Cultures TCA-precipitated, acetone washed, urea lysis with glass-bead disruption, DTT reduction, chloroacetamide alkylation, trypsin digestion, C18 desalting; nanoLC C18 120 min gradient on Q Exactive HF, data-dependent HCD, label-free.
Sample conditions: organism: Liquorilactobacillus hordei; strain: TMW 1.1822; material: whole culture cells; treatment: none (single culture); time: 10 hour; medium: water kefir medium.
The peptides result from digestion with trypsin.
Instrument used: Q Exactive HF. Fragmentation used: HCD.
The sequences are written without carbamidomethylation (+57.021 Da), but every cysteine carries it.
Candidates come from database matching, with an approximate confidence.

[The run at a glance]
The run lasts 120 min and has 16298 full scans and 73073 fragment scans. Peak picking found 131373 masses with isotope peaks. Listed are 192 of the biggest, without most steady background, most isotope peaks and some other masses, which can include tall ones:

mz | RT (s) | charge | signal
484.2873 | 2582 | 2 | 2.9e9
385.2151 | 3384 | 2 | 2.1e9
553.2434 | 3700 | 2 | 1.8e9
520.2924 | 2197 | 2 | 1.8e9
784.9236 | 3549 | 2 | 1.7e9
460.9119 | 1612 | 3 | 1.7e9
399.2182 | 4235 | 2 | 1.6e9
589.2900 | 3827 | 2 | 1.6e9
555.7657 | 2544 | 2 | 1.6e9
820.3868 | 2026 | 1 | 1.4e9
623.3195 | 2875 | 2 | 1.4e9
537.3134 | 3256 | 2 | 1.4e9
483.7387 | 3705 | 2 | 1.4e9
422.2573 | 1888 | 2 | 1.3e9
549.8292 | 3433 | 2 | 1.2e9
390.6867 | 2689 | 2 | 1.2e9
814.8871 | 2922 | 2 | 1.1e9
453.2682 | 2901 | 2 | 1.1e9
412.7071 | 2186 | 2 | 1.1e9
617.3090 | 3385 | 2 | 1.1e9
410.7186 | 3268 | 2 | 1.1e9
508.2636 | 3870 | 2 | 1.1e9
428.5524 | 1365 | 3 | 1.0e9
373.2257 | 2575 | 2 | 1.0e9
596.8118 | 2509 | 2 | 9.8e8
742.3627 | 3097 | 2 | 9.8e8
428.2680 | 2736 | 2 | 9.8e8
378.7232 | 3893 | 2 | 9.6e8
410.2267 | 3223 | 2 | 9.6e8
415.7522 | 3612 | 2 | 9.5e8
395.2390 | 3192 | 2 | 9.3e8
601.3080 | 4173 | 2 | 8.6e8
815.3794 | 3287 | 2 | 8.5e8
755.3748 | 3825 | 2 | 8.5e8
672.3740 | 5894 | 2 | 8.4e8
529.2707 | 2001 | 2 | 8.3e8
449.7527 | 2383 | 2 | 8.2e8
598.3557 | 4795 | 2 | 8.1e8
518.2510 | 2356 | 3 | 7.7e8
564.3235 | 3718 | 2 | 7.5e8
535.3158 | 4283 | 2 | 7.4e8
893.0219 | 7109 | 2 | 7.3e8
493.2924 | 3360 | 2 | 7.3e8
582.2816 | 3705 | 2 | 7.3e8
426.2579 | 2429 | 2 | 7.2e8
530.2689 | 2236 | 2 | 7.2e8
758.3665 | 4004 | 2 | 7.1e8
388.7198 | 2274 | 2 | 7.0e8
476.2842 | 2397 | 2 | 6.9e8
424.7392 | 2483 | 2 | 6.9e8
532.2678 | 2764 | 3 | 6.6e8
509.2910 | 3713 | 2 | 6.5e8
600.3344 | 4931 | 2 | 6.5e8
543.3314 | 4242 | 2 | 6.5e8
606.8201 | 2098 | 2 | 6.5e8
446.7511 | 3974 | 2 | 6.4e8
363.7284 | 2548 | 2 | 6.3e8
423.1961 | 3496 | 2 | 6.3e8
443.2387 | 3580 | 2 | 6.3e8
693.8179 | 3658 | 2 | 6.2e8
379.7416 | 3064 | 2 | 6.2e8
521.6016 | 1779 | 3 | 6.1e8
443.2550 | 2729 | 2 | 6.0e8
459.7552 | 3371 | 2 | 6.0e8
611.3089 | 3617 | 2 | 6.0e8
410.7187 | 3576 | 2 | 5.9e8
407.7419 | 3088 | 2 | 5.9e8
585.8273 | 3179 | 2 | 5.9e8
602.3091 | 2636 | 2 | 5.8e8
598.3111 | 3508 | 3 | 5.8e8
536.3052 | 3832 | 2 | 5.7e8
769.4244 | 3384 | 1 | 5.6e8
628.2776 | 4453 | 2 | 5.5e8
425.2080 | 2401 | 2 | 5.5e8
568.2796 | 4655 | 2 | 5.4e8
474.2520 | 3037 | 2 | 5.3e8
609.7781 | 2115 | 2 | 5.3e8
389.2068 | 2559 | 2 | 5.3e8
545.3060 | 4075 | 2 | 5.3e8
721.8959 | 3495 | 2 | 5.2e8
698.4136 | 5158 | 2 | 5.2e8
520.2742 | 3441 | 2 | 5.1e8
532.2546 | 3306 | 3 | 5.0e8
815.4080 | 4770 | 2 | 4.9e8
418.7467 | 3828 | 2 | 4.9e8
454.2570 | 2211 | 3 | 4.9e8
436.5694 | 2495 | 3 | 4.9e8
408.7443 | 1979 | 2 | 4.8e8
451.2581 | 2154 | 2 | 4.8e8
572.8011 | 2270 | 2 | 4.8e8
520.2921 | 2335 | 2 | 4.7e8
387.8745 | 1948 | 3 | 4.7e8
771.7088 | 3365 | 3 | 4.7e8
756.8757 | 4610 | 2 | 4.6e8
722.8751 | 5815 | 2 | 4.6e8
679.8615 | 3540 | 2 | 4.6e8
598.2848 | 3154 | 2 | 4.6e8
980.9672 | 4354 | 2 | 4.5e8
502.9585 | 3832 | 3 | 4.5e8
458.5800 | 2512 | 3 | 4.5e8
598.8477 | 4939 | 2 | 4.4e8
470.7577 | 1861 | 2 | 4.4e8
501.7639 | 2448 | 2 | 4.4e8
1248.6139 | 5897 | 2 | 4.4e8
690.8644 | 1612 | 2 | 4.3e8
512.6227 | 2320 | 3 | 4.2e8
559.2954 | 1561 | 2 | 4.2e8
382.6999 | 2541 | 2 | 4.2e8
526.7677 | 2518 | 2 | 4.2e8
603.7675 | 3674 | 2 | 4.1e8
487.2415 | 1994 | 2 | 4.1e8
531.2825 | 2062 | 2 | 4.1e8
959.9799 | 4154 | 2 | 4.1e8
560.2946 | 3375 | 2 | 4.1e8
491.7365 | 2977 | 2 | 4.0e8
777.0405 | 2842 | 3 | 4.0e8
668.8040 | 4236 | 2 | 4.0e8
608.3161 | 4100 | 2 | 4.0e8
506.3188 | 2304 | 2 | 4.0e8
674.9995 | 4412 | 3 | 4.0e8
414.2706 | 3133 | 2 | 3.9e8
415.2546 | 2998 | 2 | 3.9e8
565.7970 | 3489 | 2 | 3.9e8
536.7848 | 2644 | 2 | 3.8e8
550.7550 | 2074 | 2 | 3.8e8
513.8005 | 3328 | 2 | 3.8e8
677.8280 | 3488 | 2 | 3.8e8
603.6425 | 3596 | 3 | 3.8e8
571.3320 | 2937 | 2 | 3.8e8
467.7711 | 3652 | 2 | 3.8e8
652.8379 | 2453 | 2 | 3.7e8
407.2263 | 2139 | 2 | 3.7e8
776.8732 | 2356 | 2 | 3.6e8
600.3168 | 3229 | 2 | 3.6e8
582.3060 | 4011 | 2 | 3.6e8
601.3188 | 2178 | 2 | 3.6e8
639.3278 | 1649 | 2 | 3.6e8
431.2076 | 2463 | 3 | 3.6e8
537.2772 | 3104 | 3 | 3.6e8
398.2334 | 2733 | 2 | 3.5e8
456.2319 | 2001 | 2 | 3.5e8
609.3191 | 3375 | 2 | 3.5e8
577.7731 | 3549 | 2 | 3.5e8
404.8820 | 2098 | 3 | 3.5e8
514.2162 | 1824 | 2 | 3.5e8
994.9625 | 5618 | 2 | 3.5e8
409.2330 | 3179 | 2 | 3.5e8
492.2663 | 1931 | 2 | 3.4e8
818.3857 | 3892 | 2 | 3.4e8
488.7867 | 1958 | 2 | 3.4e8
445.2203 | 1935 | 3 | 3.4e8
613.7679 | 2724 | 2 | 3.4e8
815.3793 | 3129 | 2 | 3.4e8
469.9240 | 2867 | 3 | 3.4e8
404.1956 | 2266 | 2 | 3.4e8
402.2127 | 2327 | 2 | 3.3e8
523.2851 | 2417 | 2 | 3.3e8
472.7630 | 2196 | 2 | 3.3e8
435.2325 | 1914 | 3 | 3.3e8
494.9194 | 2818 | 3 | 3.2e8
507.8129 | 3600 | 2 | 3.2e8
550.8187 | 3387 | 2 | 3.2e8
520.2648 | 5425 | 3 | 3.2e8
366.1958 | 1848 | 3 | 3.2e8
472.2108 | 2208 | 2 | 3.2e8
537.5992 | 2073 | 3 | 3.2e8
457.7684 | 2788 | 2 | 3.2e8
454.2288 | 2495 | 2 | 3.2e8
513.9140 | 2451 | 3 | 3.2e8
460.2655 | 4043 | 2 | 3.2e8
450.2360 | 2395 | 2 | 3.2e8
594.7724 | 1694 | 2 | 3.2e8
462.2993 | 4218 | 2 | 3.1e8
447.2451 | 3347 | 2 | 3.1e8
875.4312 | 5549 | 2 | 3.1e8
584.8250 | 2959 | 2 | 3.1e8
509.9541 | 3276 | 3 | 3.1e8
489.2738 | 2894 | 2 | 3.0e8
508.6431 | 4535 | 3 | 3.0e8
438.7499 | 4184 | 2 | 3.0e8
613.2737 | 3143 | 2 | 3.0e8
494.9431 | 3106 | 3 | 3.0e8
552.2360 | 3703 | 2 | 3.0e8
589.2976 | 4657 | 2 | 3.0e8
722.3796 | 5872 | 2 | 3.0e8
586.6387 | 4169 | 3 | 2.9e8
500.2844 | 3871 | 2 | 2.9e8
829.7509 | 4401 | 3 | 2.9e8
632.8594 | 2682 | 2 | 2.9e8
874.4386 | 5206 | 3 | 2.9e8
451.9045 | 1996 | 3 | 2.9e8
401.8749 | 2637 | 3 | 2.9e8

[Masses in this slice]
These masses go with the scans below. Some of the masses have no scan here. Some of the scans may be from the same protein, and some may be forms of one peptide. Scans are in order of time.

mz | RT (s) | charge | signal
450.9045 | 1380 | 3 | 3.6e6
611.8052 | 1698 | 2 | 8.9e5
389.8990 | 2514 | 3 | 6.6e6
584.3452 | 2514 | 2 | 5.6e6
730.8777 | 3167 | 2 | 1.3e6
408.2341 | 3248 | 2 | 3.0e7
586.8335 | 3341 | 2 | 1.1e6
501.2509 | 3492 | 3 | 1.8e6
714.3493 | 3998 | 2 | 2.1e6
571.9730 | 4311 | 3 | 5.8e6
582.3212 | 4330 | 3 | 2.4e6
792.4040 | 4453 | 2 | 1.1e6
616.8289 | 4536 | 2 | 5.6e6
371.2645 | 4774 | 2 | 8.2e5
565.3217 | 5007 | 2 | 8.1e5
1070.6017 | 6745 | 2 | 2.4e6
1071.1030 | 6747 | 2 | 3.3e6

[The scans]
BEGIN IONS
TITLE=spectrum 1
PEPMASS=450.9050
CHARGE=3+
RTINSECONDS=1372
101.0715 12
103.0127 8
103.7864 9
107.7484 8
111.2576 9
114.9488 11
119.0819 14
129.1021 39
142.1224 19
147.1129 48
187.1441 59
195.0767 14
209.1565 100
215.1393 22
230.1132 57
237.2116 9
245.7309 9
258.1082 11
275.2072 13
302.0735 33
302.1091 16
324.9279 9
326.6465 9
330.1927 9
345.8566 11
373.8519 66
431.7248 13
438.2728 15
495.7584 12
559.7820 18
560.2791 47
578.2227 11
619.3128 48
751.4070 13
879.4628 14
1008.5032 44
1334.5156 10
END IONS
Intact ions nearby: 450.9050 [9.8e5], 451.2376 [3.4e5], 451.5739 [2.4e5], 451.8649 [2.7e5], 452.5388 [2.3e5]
Peaks accounted for: 147.1129 [y(1) +K] | 275.2072 [y(2) +K] | 438.2728 [y(3) +Y] | 751.4070 [y(6) +ANQ] | 879.4628 [y(7) +Q] | 1008.5032 [y(8) +E] | 619.3128 [y(10) 2+ +TQ] | 215.1393 [b(2) +IT] | 129.1021 [y(1)-H2O] | 431.7248 [y(7)-NH3 2+] | 495.7584 [y(8)-H2O 2+] | 559.7820 [y(9)-H2O 2+] | 560.2791 [y(9)-NH3 2+] | 187.1441 [a(2)] | 230.1132 [internal TQ] | 258.1082 [internal QE] | 101.0715 [imm. Q]
Candidate: ITQEQANQYKK [very high, 99%]

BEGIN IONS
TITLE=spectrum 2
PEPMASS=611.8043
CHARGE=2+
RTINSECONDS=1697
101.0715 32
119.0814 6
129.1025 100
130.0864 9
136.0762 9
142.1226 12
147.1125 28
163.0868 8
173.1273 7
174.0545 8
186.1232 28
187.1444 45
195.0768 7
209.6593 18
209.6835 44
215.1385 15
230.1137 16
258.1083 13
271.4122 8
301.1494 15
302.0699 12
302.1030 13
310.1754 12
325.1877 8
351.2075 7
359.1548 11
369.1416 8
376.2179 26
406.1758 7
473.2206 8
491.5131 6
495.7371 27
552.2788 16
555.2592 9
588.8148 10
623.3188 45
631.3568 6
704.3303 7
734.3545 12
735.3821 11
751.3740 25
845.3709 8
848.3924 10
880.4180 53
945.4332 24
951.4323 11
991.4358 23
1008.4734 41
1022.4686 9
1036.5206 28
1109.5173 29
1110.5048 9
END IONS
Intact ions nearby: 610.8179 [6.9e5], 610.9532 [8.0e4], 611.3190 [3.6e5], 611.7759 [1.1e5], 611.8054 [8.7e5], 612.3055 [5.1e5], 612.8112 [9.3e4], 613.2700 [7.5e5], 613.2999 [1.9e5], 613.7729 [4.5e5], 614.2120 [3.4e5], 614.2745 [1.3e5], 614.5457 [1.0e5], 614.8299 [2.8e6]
Against scan 1, the neutral mass is about 128.10 Da lighter. The peaks in common include that scan's b(2) and y(1). Shifted by that mass, divided by the ion's charge: that scan's y(3) to 310.1754 (y(2) here), y(6) to 623.3188 (y(5) here), y(7) to 751.3740 (y(6) here), y(8) to 880.4180 (y(7) here), y(10) 2+ to 555.2592 (y(9) 2+ here).
Peaks accounted for: 147.1125 [y(1) +K] | 310.1754 [y(2) +Y] | 552.2788 [y(4) +NQ] | 623.3188 [y(5) +A] | 751.3740 [y(6) +Q] | 880.4180 [y(7) +E] | 1008.4734 [y(8) +Q] | 1109.5173 [y(9) +T] | 555.2592 [y(9) 2+] | 215.1385 [b(2) +IT] | 129.1025 [y(1)-H2O] | 130.0864 [y(1)-NH3] | 734.3545 [y(6)-NH3] | 991.4358 [y(8)-NH3] | 495.7371 [y(8)-H2O 2+] | 325.1877 [b(3)-H2O] | 187.1444 [a(2)] | 230.1137 [internal TQ] | 258.1083 [internal QE] | 359.1548 [internal TQE] | 101.0715 [imm. Q] | 136.0762 [imm. Y]
Candidate: ITQEQANQYK [very high, 99%]

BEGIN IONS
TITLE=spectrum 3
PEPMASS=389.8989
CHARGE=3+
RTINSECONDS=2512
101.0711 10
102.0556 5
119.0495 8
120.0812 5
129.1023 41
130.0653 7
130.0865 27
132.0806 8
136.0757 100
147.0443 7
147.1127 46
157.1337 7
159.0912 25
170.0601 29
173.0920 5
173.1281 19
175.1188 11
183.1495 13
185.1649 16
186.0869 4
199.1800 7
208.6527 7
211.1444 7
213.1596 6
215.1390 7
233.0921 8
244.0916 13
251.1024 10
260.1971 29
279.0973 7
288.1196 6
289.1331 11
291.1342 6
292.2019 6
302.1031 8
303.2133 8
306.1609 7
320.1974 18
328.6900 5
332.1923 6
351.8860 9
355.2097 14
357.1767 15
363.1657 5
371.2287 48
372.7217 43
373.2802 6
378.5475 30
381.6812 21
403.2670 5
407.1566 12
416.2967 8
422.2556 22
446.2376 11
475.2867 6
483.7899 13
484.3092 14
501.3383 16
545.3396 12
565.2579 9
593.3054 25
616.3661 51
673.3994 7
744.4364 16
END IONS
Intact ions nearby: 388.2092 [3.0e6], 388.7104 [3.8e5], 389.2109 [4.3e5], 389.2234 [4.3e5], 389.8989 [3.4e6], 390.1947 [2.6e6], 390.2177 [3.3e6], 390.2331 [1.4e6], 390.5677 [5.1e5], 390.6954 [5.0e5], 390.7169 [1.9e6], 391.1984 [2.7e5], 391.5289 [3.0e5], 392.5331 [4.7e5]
Peaks accounted for: 175.1188 [y(1) +R] | 303.2133 [y(2) +K] | 416.2967 [y(3) +L] | 208.6527 [y(3) 2+] | 545.3396 [y(4) +E] | 673.3994 [y(5) +Q] | 744.4364 [y(6) +A] | 372.7217 [y(6) 2+] | 422.2556 [y(7) 2+ +V] | 351.8860 [y(9) 3+ +PI] | 328.6900 [y(5)-NH3 2+] | 101.0711 [imm. Q] | 102.0556 [imm. E]
Candidate: NPIVAQELKR [high, 90%]

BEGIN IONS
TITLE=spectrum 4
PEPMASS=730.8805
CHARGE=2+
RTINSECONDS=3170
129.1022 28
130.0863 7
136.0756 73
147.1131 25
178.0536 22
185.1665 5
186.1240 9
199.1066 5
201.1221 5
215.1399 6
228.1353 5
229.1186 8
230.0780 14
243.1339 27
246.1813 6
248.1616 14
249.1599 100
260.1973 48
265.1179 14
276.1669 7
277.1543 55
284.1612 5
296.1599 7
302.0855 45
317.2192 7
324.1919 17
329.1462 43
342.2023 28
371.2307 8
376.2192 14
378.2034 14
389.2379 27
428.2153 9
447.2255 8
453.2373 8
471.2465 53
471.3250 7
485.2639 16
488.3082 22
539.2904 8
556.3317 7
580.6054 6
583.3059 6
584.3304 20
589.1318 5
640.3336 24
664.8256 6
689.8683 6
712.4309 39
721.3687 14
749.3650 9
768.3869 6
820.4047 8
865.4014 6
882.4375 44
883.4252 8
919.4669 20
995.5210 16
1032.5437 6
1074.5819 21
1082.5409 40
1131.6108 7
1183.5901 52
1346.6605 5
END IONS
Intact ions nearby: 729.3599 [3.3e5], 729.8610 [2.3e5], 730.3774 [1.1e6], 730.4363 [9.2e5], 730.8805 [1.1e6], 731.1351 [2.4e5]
Peaks accounted for: 147.1131 [y(1) +K] | 248.1616 [y(2) +T] | 376.2192 [y(3) +Q] | 539.2904 [y(4) +Y] | 640.3336 [y(5) +T] | 768.3869 [y(6) +Q] | 882.4375 [y(7) +N] | 995.5210 [y(8) +L] | 1082.5409 [y(9) +S] | 1183.5901 [y(10) +T] | 1346.6605 [y(11) +Y] | 277.1543 [b(2) +IY] | 378.2034 [b(3) +T] | 820.4047 [b(7)] | 129.1022 [y(1)-H2O] | 130.0863 [y(1)-NH3] | 865.4014 [y(7)-NH3] | 583.3059 [y(10)-H2O 2+] | 664.8256 [y(11)-H2O 2+] | 447.2255 [b(4)-H2O] | 249.1599 [a(2)] | 721.3687 [precursor-H2O 2+] | 201.1221 [internal SL] | 228.1353 [internal LN] | 265.1179 [internal YT] | 136.0756 [imm. Y]
Candidate: IYTSLNQTYQTK with an M+1 precursor [very high, 99%]

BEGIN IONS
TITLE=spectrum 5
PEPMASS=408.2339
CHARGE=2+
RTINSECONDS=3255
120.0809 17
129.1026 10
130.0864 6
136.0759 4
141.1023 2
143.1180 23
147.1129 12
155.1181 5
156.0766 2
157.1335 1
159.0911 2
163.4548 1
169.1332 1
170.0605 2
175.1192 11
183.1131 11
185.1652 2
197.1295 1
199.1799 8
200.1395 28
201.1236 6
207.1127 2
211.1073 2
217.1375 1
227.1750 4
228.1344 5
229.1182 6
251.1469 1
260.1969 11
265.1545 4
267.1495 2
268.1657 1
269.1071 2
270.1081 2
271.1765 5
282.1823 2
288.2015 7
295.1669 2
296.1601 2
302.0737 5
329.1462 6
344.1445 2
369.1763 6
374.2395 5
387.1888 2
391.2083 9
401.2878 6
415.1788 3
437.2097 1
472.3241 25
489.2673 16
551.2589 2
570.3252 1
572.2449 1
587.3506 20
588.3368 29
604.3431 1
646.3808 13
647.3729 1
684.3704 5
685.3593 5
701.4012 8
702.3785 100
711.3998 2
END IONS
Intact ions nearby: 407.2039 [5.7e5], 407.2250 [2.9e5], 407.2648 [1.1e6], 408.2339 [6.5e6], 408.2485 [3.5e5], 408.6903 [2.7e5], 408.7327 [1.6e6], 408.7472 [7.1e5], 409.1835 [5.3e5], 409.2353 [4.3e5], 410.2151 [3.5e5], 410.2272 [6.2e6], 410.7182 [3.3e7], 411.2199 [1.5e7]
Peaks accounted for: 147.1129 [y(1) +K] | 260.1969 [y(2) +L] | 374.2395 [y(3) +N] | 489.2673 [y(4) +D] | 588.3368 [y(5) +V] | 228.1344 [b(2) +NL] | 129.1026 [y(1)-H2O] | 130.0864 [y(1)-NH3] | 570.3252 [y(5)-H2O] | 211.1073 [b(2)-NH3] | 200.1395 [a(2)] | 329.1462 [internal VDN]
Candidate: NLVDNLK [high, 85%]

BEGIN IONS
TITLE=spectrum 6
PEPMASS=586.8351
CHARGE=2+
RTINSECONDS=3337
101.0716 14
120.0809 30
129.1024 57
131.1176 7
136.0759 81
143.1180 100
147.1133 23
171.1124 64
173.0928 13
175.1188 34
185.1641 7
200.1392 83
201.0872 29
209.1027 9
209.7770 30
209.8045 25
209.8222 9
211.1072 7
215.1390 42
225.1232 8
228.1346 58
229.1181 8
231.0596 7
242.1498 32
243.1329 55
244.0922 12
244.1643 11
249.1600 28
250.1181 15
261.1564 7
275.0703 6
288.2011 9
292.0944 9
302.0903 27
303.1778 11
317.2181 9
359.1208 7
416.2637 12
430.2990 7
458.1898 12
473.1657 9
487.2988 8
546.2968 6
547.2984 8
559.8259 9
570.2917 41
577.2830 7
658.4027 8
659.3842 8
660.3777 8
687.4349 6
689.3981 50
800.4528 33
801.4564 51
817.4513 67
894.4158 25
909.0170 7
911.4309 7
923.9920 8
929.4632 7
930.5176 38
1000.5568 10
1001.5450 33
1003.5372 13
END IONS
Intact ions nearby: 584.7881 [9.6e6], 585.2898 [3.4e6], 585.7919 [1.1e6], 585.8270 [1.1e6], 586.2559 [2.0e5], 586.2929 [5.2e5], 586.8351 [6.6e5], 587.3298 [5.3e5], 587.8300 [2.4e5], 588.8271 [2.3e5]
Peaks accounted for: 175.1188 [y(1) +R] | 303.1778 [y(2) +Q] | 416.2637 [y(3) +I] | 487.2988 [y(4) +A] | 689.3981 [y(6) +TT] | 817.4513 [y(7) +Q] | 243.1329 [b(2) +EL] | 225.1232 [b(2)-H2O] | 215.1390 [a(2)] | 101.0716 [imm. Q]
Candidate: ELIQTTAIQR [very high, 99%]

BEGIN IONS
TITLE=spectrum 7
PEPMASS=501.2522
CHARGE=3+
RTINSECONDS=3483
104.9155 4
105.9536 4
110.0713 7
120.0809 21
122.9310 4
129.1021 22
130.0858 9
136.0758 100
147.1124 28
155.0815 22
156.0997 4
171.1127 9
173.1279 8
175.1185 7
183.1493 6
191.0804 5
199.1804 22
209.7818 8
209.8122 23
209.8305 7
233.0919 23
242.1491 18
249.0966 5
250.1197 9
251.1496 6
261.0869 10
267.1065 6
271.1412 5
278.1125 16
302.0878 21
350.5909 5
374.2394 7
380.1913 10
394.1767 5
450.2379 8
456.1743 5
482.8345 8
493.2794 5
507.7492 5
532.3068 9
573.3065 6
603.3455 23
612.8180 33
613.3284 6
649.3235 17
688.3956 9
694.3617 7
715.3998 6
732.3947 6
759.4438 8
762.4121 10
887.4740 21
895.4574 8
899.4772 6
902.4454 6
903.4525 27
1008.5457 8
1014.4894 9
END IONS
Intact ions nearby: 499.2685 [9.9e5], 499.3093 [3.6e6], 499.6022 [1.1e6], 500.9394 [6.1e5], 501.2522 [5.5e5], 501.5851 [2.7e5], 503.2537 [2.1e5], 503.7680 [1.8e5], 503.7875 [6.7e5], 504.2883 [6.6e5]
Peaks accounted for: 175.1185 [y(1) +R] | 649.3235 [y(6)] | 762.4121 [y(7) +L] | 450.2379 [y(8) 2+ +H] | 1014.4894 [y(9) +D] | 507.7492 [y(9) 2+] | 612.8180 [y(11) 2+ +PI] | 278.1125 [b(2) +YN] | 261.0869 [b(2)-NH3] | 250.1197 [a(2)] | 110.0713 [imm. H] | 136.0758 [imm. Y]
Candidate: YNPIDHLTNATSR [very high, 99%]

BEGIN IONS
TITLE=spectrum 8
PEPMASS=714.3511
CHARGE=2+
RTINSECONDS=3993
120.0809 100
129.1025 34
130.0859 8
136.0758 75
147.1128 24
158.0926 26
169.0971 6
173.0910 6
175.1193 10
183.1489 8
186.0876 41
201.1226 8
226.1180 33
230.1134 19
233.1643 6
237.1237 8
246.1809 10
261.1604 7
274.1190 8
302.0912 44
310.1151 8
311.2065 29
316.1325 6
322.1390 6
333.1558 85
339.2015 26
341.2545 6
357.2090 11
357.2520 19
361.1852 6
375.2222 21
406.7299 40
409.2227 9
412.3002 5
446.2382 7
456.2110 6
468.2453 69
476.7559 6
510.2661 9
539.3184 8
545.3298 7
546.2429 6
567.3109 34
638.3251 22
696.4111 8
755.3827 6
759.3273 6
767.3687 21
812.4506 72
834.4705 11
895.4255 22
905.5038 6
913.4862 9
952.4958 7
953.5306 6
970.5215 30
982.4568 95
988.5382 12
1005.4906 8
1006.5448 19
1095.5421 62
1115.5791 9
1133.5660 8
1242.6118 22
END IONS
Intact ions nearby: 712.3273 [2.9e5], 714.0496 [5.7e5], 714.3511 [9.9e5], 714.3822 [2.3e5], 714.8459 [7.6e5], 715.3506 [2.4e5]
Peaks accounted for: 175.1193 [y(1) +R] | 409.2227 [y(3) +FS] | 510.2661 [y(4) +T] | 638.3251 [y(5) +Q] | 767.3687 [y(6) +E] | 895.4255 [y(7) +Q] | 982.4568 [y(8) +S] | 1095.5421 [y(9) +L] | 1242.6118 [y(10) +F] | 186.0876 [b(2) +NA] | 333.1558 [b(3) +F] | 446.2382 [b(4) +L] | 316.1325 [b(3)-NH3] | 158.0926 [a(2)] | 120.0809 [imm. F]
Candidate: NAFLSQEQTFSR [very high, 99%]

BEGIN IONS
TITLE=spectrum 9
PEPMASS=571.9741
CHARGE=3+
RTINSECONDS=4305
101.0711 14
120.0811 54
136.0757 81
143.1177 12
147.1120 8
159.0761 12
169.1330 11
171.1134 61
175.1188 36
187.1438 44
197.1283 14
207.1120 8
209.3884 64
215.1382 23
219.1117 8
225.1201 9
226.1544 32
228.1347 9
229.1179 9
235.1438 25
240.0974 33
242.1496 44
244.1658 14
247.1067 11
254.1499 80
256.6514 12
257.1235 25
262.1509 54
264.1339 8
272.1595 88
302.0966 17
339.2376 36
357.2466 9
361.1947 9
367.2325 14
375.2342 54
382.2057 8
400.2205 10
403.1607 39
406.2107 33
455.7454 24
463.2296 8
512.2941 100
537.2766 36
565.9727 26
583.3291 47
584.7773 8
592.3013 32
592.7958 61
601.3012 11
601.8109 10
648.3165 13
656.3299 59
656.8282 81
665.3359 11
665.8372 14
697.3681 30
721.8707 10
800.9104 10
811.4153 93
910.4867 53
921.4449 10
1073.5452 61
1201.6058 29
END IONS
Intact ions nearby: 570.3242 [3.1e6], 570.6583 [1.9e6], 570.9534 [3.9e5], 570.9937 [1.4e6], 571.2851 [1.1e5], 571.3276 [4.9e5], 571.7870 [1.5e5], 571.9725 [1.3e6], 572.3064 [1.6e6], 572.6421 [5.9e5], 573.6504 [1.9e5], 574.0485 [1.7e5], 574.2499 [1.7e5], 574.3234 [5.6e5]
Peaks accounted for: 175.1188 [y(1) +R] | 262.1509 [y(2) +S] | 375.2342 [y(3) +L] | 512.2941 [y(4) +H] | 256.6514 [y(4) 2+] | 583.3291 [y(5) +A] | 697.3681 [y(6) +N] | 811.4153 [y(7) +N] | 406.2107 [y(7) 2+] | 910.4867 [y(8) +V] | 455.7454 [y(8) 2+] | 1073.5452 [y(9) +Y] | 537.2766 [y(9) 2+] | 1201.6058 [y(10) +Q] | 601.3012 [y(10) 2+] | 665.3359 [y(11) 2+ +Q] | 721.8707 [y(12) 2+ +L] | 800.9104 [y(14) 2+ +GT] | 171.1134 [b(2) +IG] | 272.1595 [b(3) +T] | 592.3013 [y(10)-H2O 2+] | 592.7958 [y(10)-NH3 2+] | 656.3299 [y(11)-H2O 2+] | 656.8282 [y(11)-NH3 2+] | 254.1499 [b(3)-H2O] | 367.2325 [b(4)-H2O] | 143.1177 [a(2)] | 244.1658 [a(3)] | 565.9727 [precursor-H2O 3+] | 159.0761 [internal GT] | 187.1438 [internal TL-CO] | 197.1283 [internal TL-H2O] | 215.1382 [internal TL] | 242.1496 [internal LQ] | 257.1235 [internal QQ] | 400.2205 [internal GTLQ] | 101.0711 [imm. Q] | 136.0757 [imm. Y] | 665.8372 [y(11) 2+ M+1]
Candidate: IGTLQQYVNNAHLSR [very high, 99%]

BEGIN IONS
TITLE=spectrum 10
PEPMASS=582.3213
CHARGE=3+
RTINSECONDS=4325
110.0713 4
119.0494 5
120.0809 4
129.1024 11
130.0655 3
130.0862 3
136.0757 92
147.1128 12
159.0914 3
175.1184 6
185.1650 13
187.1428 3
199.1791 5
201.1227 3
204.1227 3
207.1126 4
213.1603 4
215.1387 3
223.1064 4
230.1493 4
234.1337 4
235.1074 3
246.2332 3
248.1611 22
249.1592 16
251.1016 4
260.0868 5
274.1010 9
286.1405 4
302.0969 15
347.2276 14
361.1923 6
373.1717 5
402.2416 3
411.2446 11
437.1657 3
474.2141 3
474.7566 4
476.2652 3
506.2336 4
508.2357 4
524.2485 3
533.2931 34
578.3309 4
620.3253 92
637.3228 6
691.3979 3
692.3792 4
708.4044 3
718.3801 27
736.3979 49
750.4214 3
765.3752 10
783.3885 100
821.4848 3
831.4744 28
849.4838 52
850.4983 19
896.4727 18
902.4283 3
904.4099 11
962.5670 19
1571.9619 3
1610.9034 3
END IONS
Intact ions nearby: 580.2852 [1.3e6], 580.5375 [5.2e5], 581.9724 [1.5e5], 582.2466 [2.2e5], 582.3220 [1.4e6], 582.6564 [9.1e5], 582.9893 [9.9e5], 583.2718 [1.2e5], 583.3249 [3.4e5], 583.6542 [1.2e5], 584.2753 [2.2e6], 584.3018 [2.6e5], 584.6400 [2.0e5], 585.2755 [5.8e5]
Peaks accounted for: 147.1128 [y(1) +K] | 248.1611 [y(2) +T] | 347.2276 [y(3) +V] | 533.2931 [y(5) +GE] | 620.3253 [y(6) +S] | 783.3885 [y(7) +Y] | 896.4727 [y(8) +L] | 213.1603 [b(2) +LV] | 578.3309 [b(5) +LHD] | 736.3979 [b(7) +GT] | 849.4838 [b(8) +I] | 962.5670 [b(9) +L] | 129.1024 [y(1)-H2O] | 130.0862 [y(1)-NH3] | 230.1493 [y(2)-H2O] | 765.3752 [y(7)-H2O] | 831.4744 [b(8)-H2O] | 185.1650 [a(2)] | 708.4044 [a(7)] | 821.4848 [a(8)] | 187.1428 [internal TI-CO] | 201.1227 [internal VT] | 215.1387 [internal TI] | 223.1064 [internal YS-CO] | 251.1016 [internal YS] | 274.1010 [internal DGT] | 286.1405 [internal GEV] | 373.1717 [internal SGEV] | 437.1657 [internal YSGE] | 110.0713 [imm. H] | 136.0757 [imm. Y]
Candidate: LVLHDGTILYSGEVTK [very high, 99%]

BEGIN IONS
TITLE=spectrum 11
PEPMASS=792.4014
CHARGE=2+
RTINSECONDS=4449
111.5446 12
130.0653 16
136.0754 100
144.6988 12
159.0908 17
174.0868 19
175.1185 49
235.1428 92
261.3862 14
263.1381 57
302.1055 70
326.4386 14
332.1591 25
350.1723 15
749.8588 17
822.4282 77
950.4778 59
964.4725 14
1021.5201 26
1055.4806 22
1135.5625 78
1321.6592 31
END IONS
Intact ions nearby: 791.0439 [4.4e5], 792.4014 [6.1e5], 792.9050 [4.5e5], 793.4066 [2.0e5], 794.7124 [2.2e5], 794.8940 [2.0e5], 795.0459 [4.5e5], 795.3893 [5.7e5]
Peaks accounted for: 175.1185 [y(1) +R] | 822.4282 [y(7)] | 950.4778 [y(8) +Q] | 1021.5201 [y(9) +A] | 1135.5625 [y(10) +N] | 1321.6592 [y(12) +SV] | 263.1381 [b(2) +YV] | 350.1723 [b(3) +S] | 332.1591 [b(3)-H2O] | 235.1428 [a(2)] | 136.0754 [imm. Y]
Candidate: YVSVNAQGQAMFIR [very high, 99%]

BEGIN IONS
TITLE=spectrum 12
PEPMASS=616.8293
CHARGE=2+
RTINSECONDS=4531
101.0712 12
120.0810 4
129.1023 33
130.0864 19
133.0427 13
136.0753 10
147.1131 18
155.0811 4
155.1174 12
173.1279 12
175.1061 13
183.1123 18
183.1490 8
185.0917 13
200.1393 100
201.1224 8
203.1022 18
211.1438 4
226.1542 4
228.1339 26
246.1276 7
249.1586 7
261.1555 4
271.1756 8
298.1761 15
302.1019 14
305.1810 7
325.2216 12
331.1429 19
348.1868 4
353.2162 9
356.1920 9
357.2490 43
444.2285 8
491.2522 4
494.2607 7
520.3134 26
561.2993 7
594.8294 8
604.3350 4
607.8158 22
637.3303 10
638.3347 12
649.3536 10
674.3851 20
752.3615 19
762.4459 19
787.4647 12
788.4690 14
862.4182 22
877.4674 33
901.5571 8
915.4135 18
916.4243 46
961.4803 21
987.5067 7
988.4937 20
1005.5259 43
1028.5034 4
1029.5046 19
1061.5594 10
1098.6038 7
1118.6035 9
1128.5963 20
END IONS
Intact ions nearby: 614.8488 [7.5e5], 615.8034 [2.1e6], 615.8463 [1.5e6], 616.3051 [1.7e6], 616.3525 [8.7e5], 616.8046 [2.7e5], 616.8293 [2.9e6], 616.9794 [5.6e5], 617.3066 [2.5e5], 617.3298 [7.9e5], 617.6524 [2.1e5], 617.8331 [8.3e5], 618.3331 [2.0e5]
Peaks accounted for: 147.1131 [y(1) +K] | 357.2490 [y(3) +PI] | 520.3134 [y(4) +Y] | 649.3536 [y(5) +E] | 762.4459 [y(6) +L] | 877.4674 [y(7) +D] | 1005.5259 [y(8) +Q] | 1118.6035 [y(9) +L] | 228.1339 [b(2) +NL] | 356.1920 [b(3) +Q] | 129.1023 [y(1)-H2O] | 130.0864 [y(1)-NH3] | 987.5067 [y(8)-H2O] | 988.4937 [y(8)-NH3] | 494.2607 [y(8)-H2O 2+] | 200.1393 [a(2)] | 183.1490 [internal PI-CO] | 211.1438 [internal PI] | 101.0712 [imm. Q] | 136.0753 [imm. Y]
Candidate: NLQDLEYPIK [very high, 99%]

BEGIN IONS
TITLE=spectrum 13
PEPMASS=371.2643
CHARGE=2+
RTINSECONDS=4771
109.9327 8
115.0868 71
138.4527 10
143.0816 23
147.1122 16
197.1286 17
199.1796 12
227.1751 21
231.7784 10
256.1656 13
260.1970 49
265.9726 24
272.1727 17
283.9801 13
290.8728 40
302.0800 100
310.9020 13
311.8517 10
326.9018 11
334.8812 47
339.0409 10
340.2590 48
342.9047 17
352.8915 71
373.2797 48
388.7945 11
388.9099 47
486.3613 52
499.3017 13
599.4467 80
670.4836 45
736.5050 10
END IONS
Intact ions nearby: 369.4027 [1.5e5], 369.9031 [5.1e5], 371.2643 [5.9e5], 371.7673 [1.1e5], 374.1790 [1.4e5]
Peaks accounted for: 147.1122 [y(1) +K] | 260.1970 [y(2) +L] | 373.2797 [y(3) +L] | 486.3613 [y(4) +L] | 599.4467 [y(5) +L] | 670.4836 [y(6) +A] | 143.0816 [b(2) +AA] | 256.1656 [b(3) +L] | 115.0868 [a(2)] | 199.1796 [internal LL-CO] | 227.1751 [internal LL] | 340.2590 [internal LLL]
Candidate: AALLLLK [very high, 98%]

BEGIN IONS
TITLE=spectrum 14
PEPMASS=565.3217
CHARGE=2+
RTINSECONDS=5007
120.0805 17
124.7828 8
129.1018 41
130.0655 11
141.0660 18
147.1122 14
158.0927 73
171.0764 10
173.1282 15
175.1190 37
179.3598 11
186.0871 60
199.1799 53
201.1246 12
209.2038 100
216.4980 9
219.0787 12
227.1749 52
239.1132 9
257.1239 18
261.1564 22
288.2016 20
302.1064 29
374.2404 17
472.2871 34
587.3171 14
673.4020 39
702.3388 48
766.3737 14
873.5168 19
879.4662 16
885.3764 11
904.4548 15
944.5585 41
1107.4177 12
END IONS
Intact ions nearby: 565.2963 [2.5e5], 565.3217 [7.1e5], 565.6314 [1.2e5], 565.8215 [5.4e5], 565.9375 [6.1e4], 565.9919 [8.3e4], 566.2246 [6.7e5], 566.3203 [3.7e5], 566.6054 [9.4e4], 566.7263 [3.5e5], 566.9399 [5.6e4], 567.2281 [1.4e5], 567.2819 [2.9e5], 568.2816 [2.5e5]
Peaks accounted for: 147.1122 [y(1) +K] | 261.1564 [y(2) +N] | 374.2404 [y(3) +L] | 673.4020 [y(5) +WL] | 873.5168 [y(7) +TV] | 944.5585 [y(8) +A] | 186.0871 [b(2) +NA] | 257.1239 [b(3) +A] | 129.1018 [y(1)-H2O] | 239.1132 [b(3)-H2O] | 158.0927 [a(2)]
Candidate: NAATVWLLNK [very high, 99%]
Another precursor seems to contribute: ATLIHDDIIDDSPLR (3+), giving 175.1190 [y(1)] | 288.2016 [y(2)] | 472.2871 [y(4)] | 587.3171 [y(5)] | 702.3388 [y(6)] | 766.3737 [b(7)]

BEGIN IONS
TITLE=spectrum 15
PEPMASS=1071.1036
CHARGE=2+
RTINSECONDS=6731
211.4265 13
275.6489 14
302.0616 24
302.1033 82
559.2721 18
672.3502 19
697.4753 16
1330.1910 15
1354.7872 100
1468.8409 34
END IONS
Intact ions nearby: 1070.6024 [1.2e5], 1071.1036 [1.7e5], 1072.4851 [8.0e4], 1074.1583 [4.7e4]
Peaks accounted for: 1354.7872 [y(14)] | 1468.8409 [y(15) +N] | 559.2721 [b(5)] | 672.3502 [b(6) +L]
Candidate: TQTEVLNPGLLTTATALAVAR with an M+1 precursor [low, 60%]

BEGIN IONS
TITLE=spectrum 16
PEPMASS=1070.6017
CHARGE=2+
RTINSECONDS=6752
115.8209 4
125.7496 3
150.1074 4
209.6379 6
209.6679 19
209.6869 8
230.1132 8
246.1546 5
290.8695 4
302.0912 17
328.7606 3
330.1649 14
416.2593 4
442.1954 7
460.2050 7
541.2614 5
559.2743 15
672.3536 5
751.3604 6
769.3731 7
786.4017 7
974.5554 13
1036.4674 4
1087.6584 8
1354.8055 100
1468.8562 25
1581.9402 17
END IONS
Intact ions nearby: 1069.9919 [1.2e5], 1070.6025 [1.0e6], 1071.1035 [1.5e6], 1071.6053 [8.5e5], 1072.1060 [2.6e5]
Peaks accounted for: 246.1546 [y(2) +AR] | 416.2593 [y(4) +AV] | 974.5554 [y(10)] | 1087.6584 [y(11) +L] | 1354.8055 [y(14) +PGL] | 1468.8562 [y(15) +N] | 1581.9402 [y(16) +L] | 230.1132 [b(2) +TQ] | 460.2050 [b(4) +TE] | 559.2743 [b(5) +V] | 672.3536 [b(6) +L] | 786.4017 [b(7) +N] | 442.1954 [b(4)-H2O] | 541.2614 [b(5)-H2O] | 769.3731 [b(7)-NH3] | 330.1649 [internal TEV]
Candidate: TQTEVLNPGLLTTATALAVAR [high, 90%]

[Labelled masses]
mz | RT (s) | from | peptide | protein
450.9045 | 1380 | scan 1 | ITQEQANQYKK | Carboxypeptidase (A0A3Q8CX87)
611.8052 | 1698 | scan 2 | ITQEQANQYK | Carboxypeptidase (A0A3Q8CX87)
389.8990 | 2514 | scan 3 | NPIVAQELKR | Arsenical resistance operon transcriptional repressor ArsD (A0A3Q8CDV4)
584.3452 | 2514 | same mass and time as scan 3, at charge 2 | NPIVAQELKR | Arsenical resistance operon transcriptional repressor ArsD (A0A3Q8CDV4)
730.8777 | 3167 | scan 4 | IYTSLNQTYQTK with an M+1 precursor | Carboxypeptidase (A0A3Q8CX87)
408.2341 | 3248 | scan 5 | NLVDNLK | birA
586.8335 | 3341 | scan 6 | ELIQTTAIQR | Arsenical resistance operon transcriptional repressor ArsD (A0A3Q8CDV4)
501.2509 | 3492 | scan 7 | YNPIDHLTNATSR | Carboxypeptidase (A0A3Q8CX87)
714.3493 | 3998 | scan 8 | NAFLSQEQTFSR | Carboxypeptidase (A0A3Q8CX87)
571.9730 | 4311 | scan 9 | IGTLQQYVNNAHLSR | birA
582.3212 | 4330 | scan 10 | LVLHDGTILYSGEVTK | birA
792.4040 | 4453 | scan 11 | YVSVNAQGQAMFIR | Arsenical resistance operon transcriptional repressor ArsD (A0A3Q8CDV4)
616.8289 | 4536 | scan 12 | NLQDLEYPIK | birA
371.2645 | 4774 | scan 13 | AALLLLK | Carboxypeptidase (A0A3Q8CX87)
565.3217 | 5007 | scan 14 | NAATVWLLNK | Carboxypeptidase (A0A3Q8CX87)
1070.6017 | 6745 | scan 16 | TQTEVLNPGLLTTATALAVAR | birA
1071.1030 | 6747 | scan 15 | TQTEVLNPGLLTTATALAVAR with an M+1 precursor (uncertain) | birA, if the peptide is right

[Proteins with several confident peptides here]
- Scans 1, 2, 4, 7, 8, 13 and 14: 7 peptides of Carboxypeptidase (BSQ49_03385, A0A3Q8CX87, Liquorilactobacillus hordei). These scans cover residues 129-135, 158-169, 239-251, 265-275, 321-332 and 453-462 of its 706 residues.
- Scans 3, 6 and 11: 3 peptides of Arsenical resistance operon transcriptional repressor ArsD (BSQ49_12595, A0A3Q8CDV4, Liquorilactobacillus hordei). These scans cover residues 25-48 and 61-70 of its 111 residues.
- Scans 5, 9, 10, 12 and 16: 5 peptides of Bifunctional ligase/repressor BirA (birA, A0A3Q8CJS7, Liquorilactobacillus hordei). These scans cover residues 40-49, 72-78, 142-162, 229-243 and 303-318 of its 322 residues. Scan 15 may belong here too.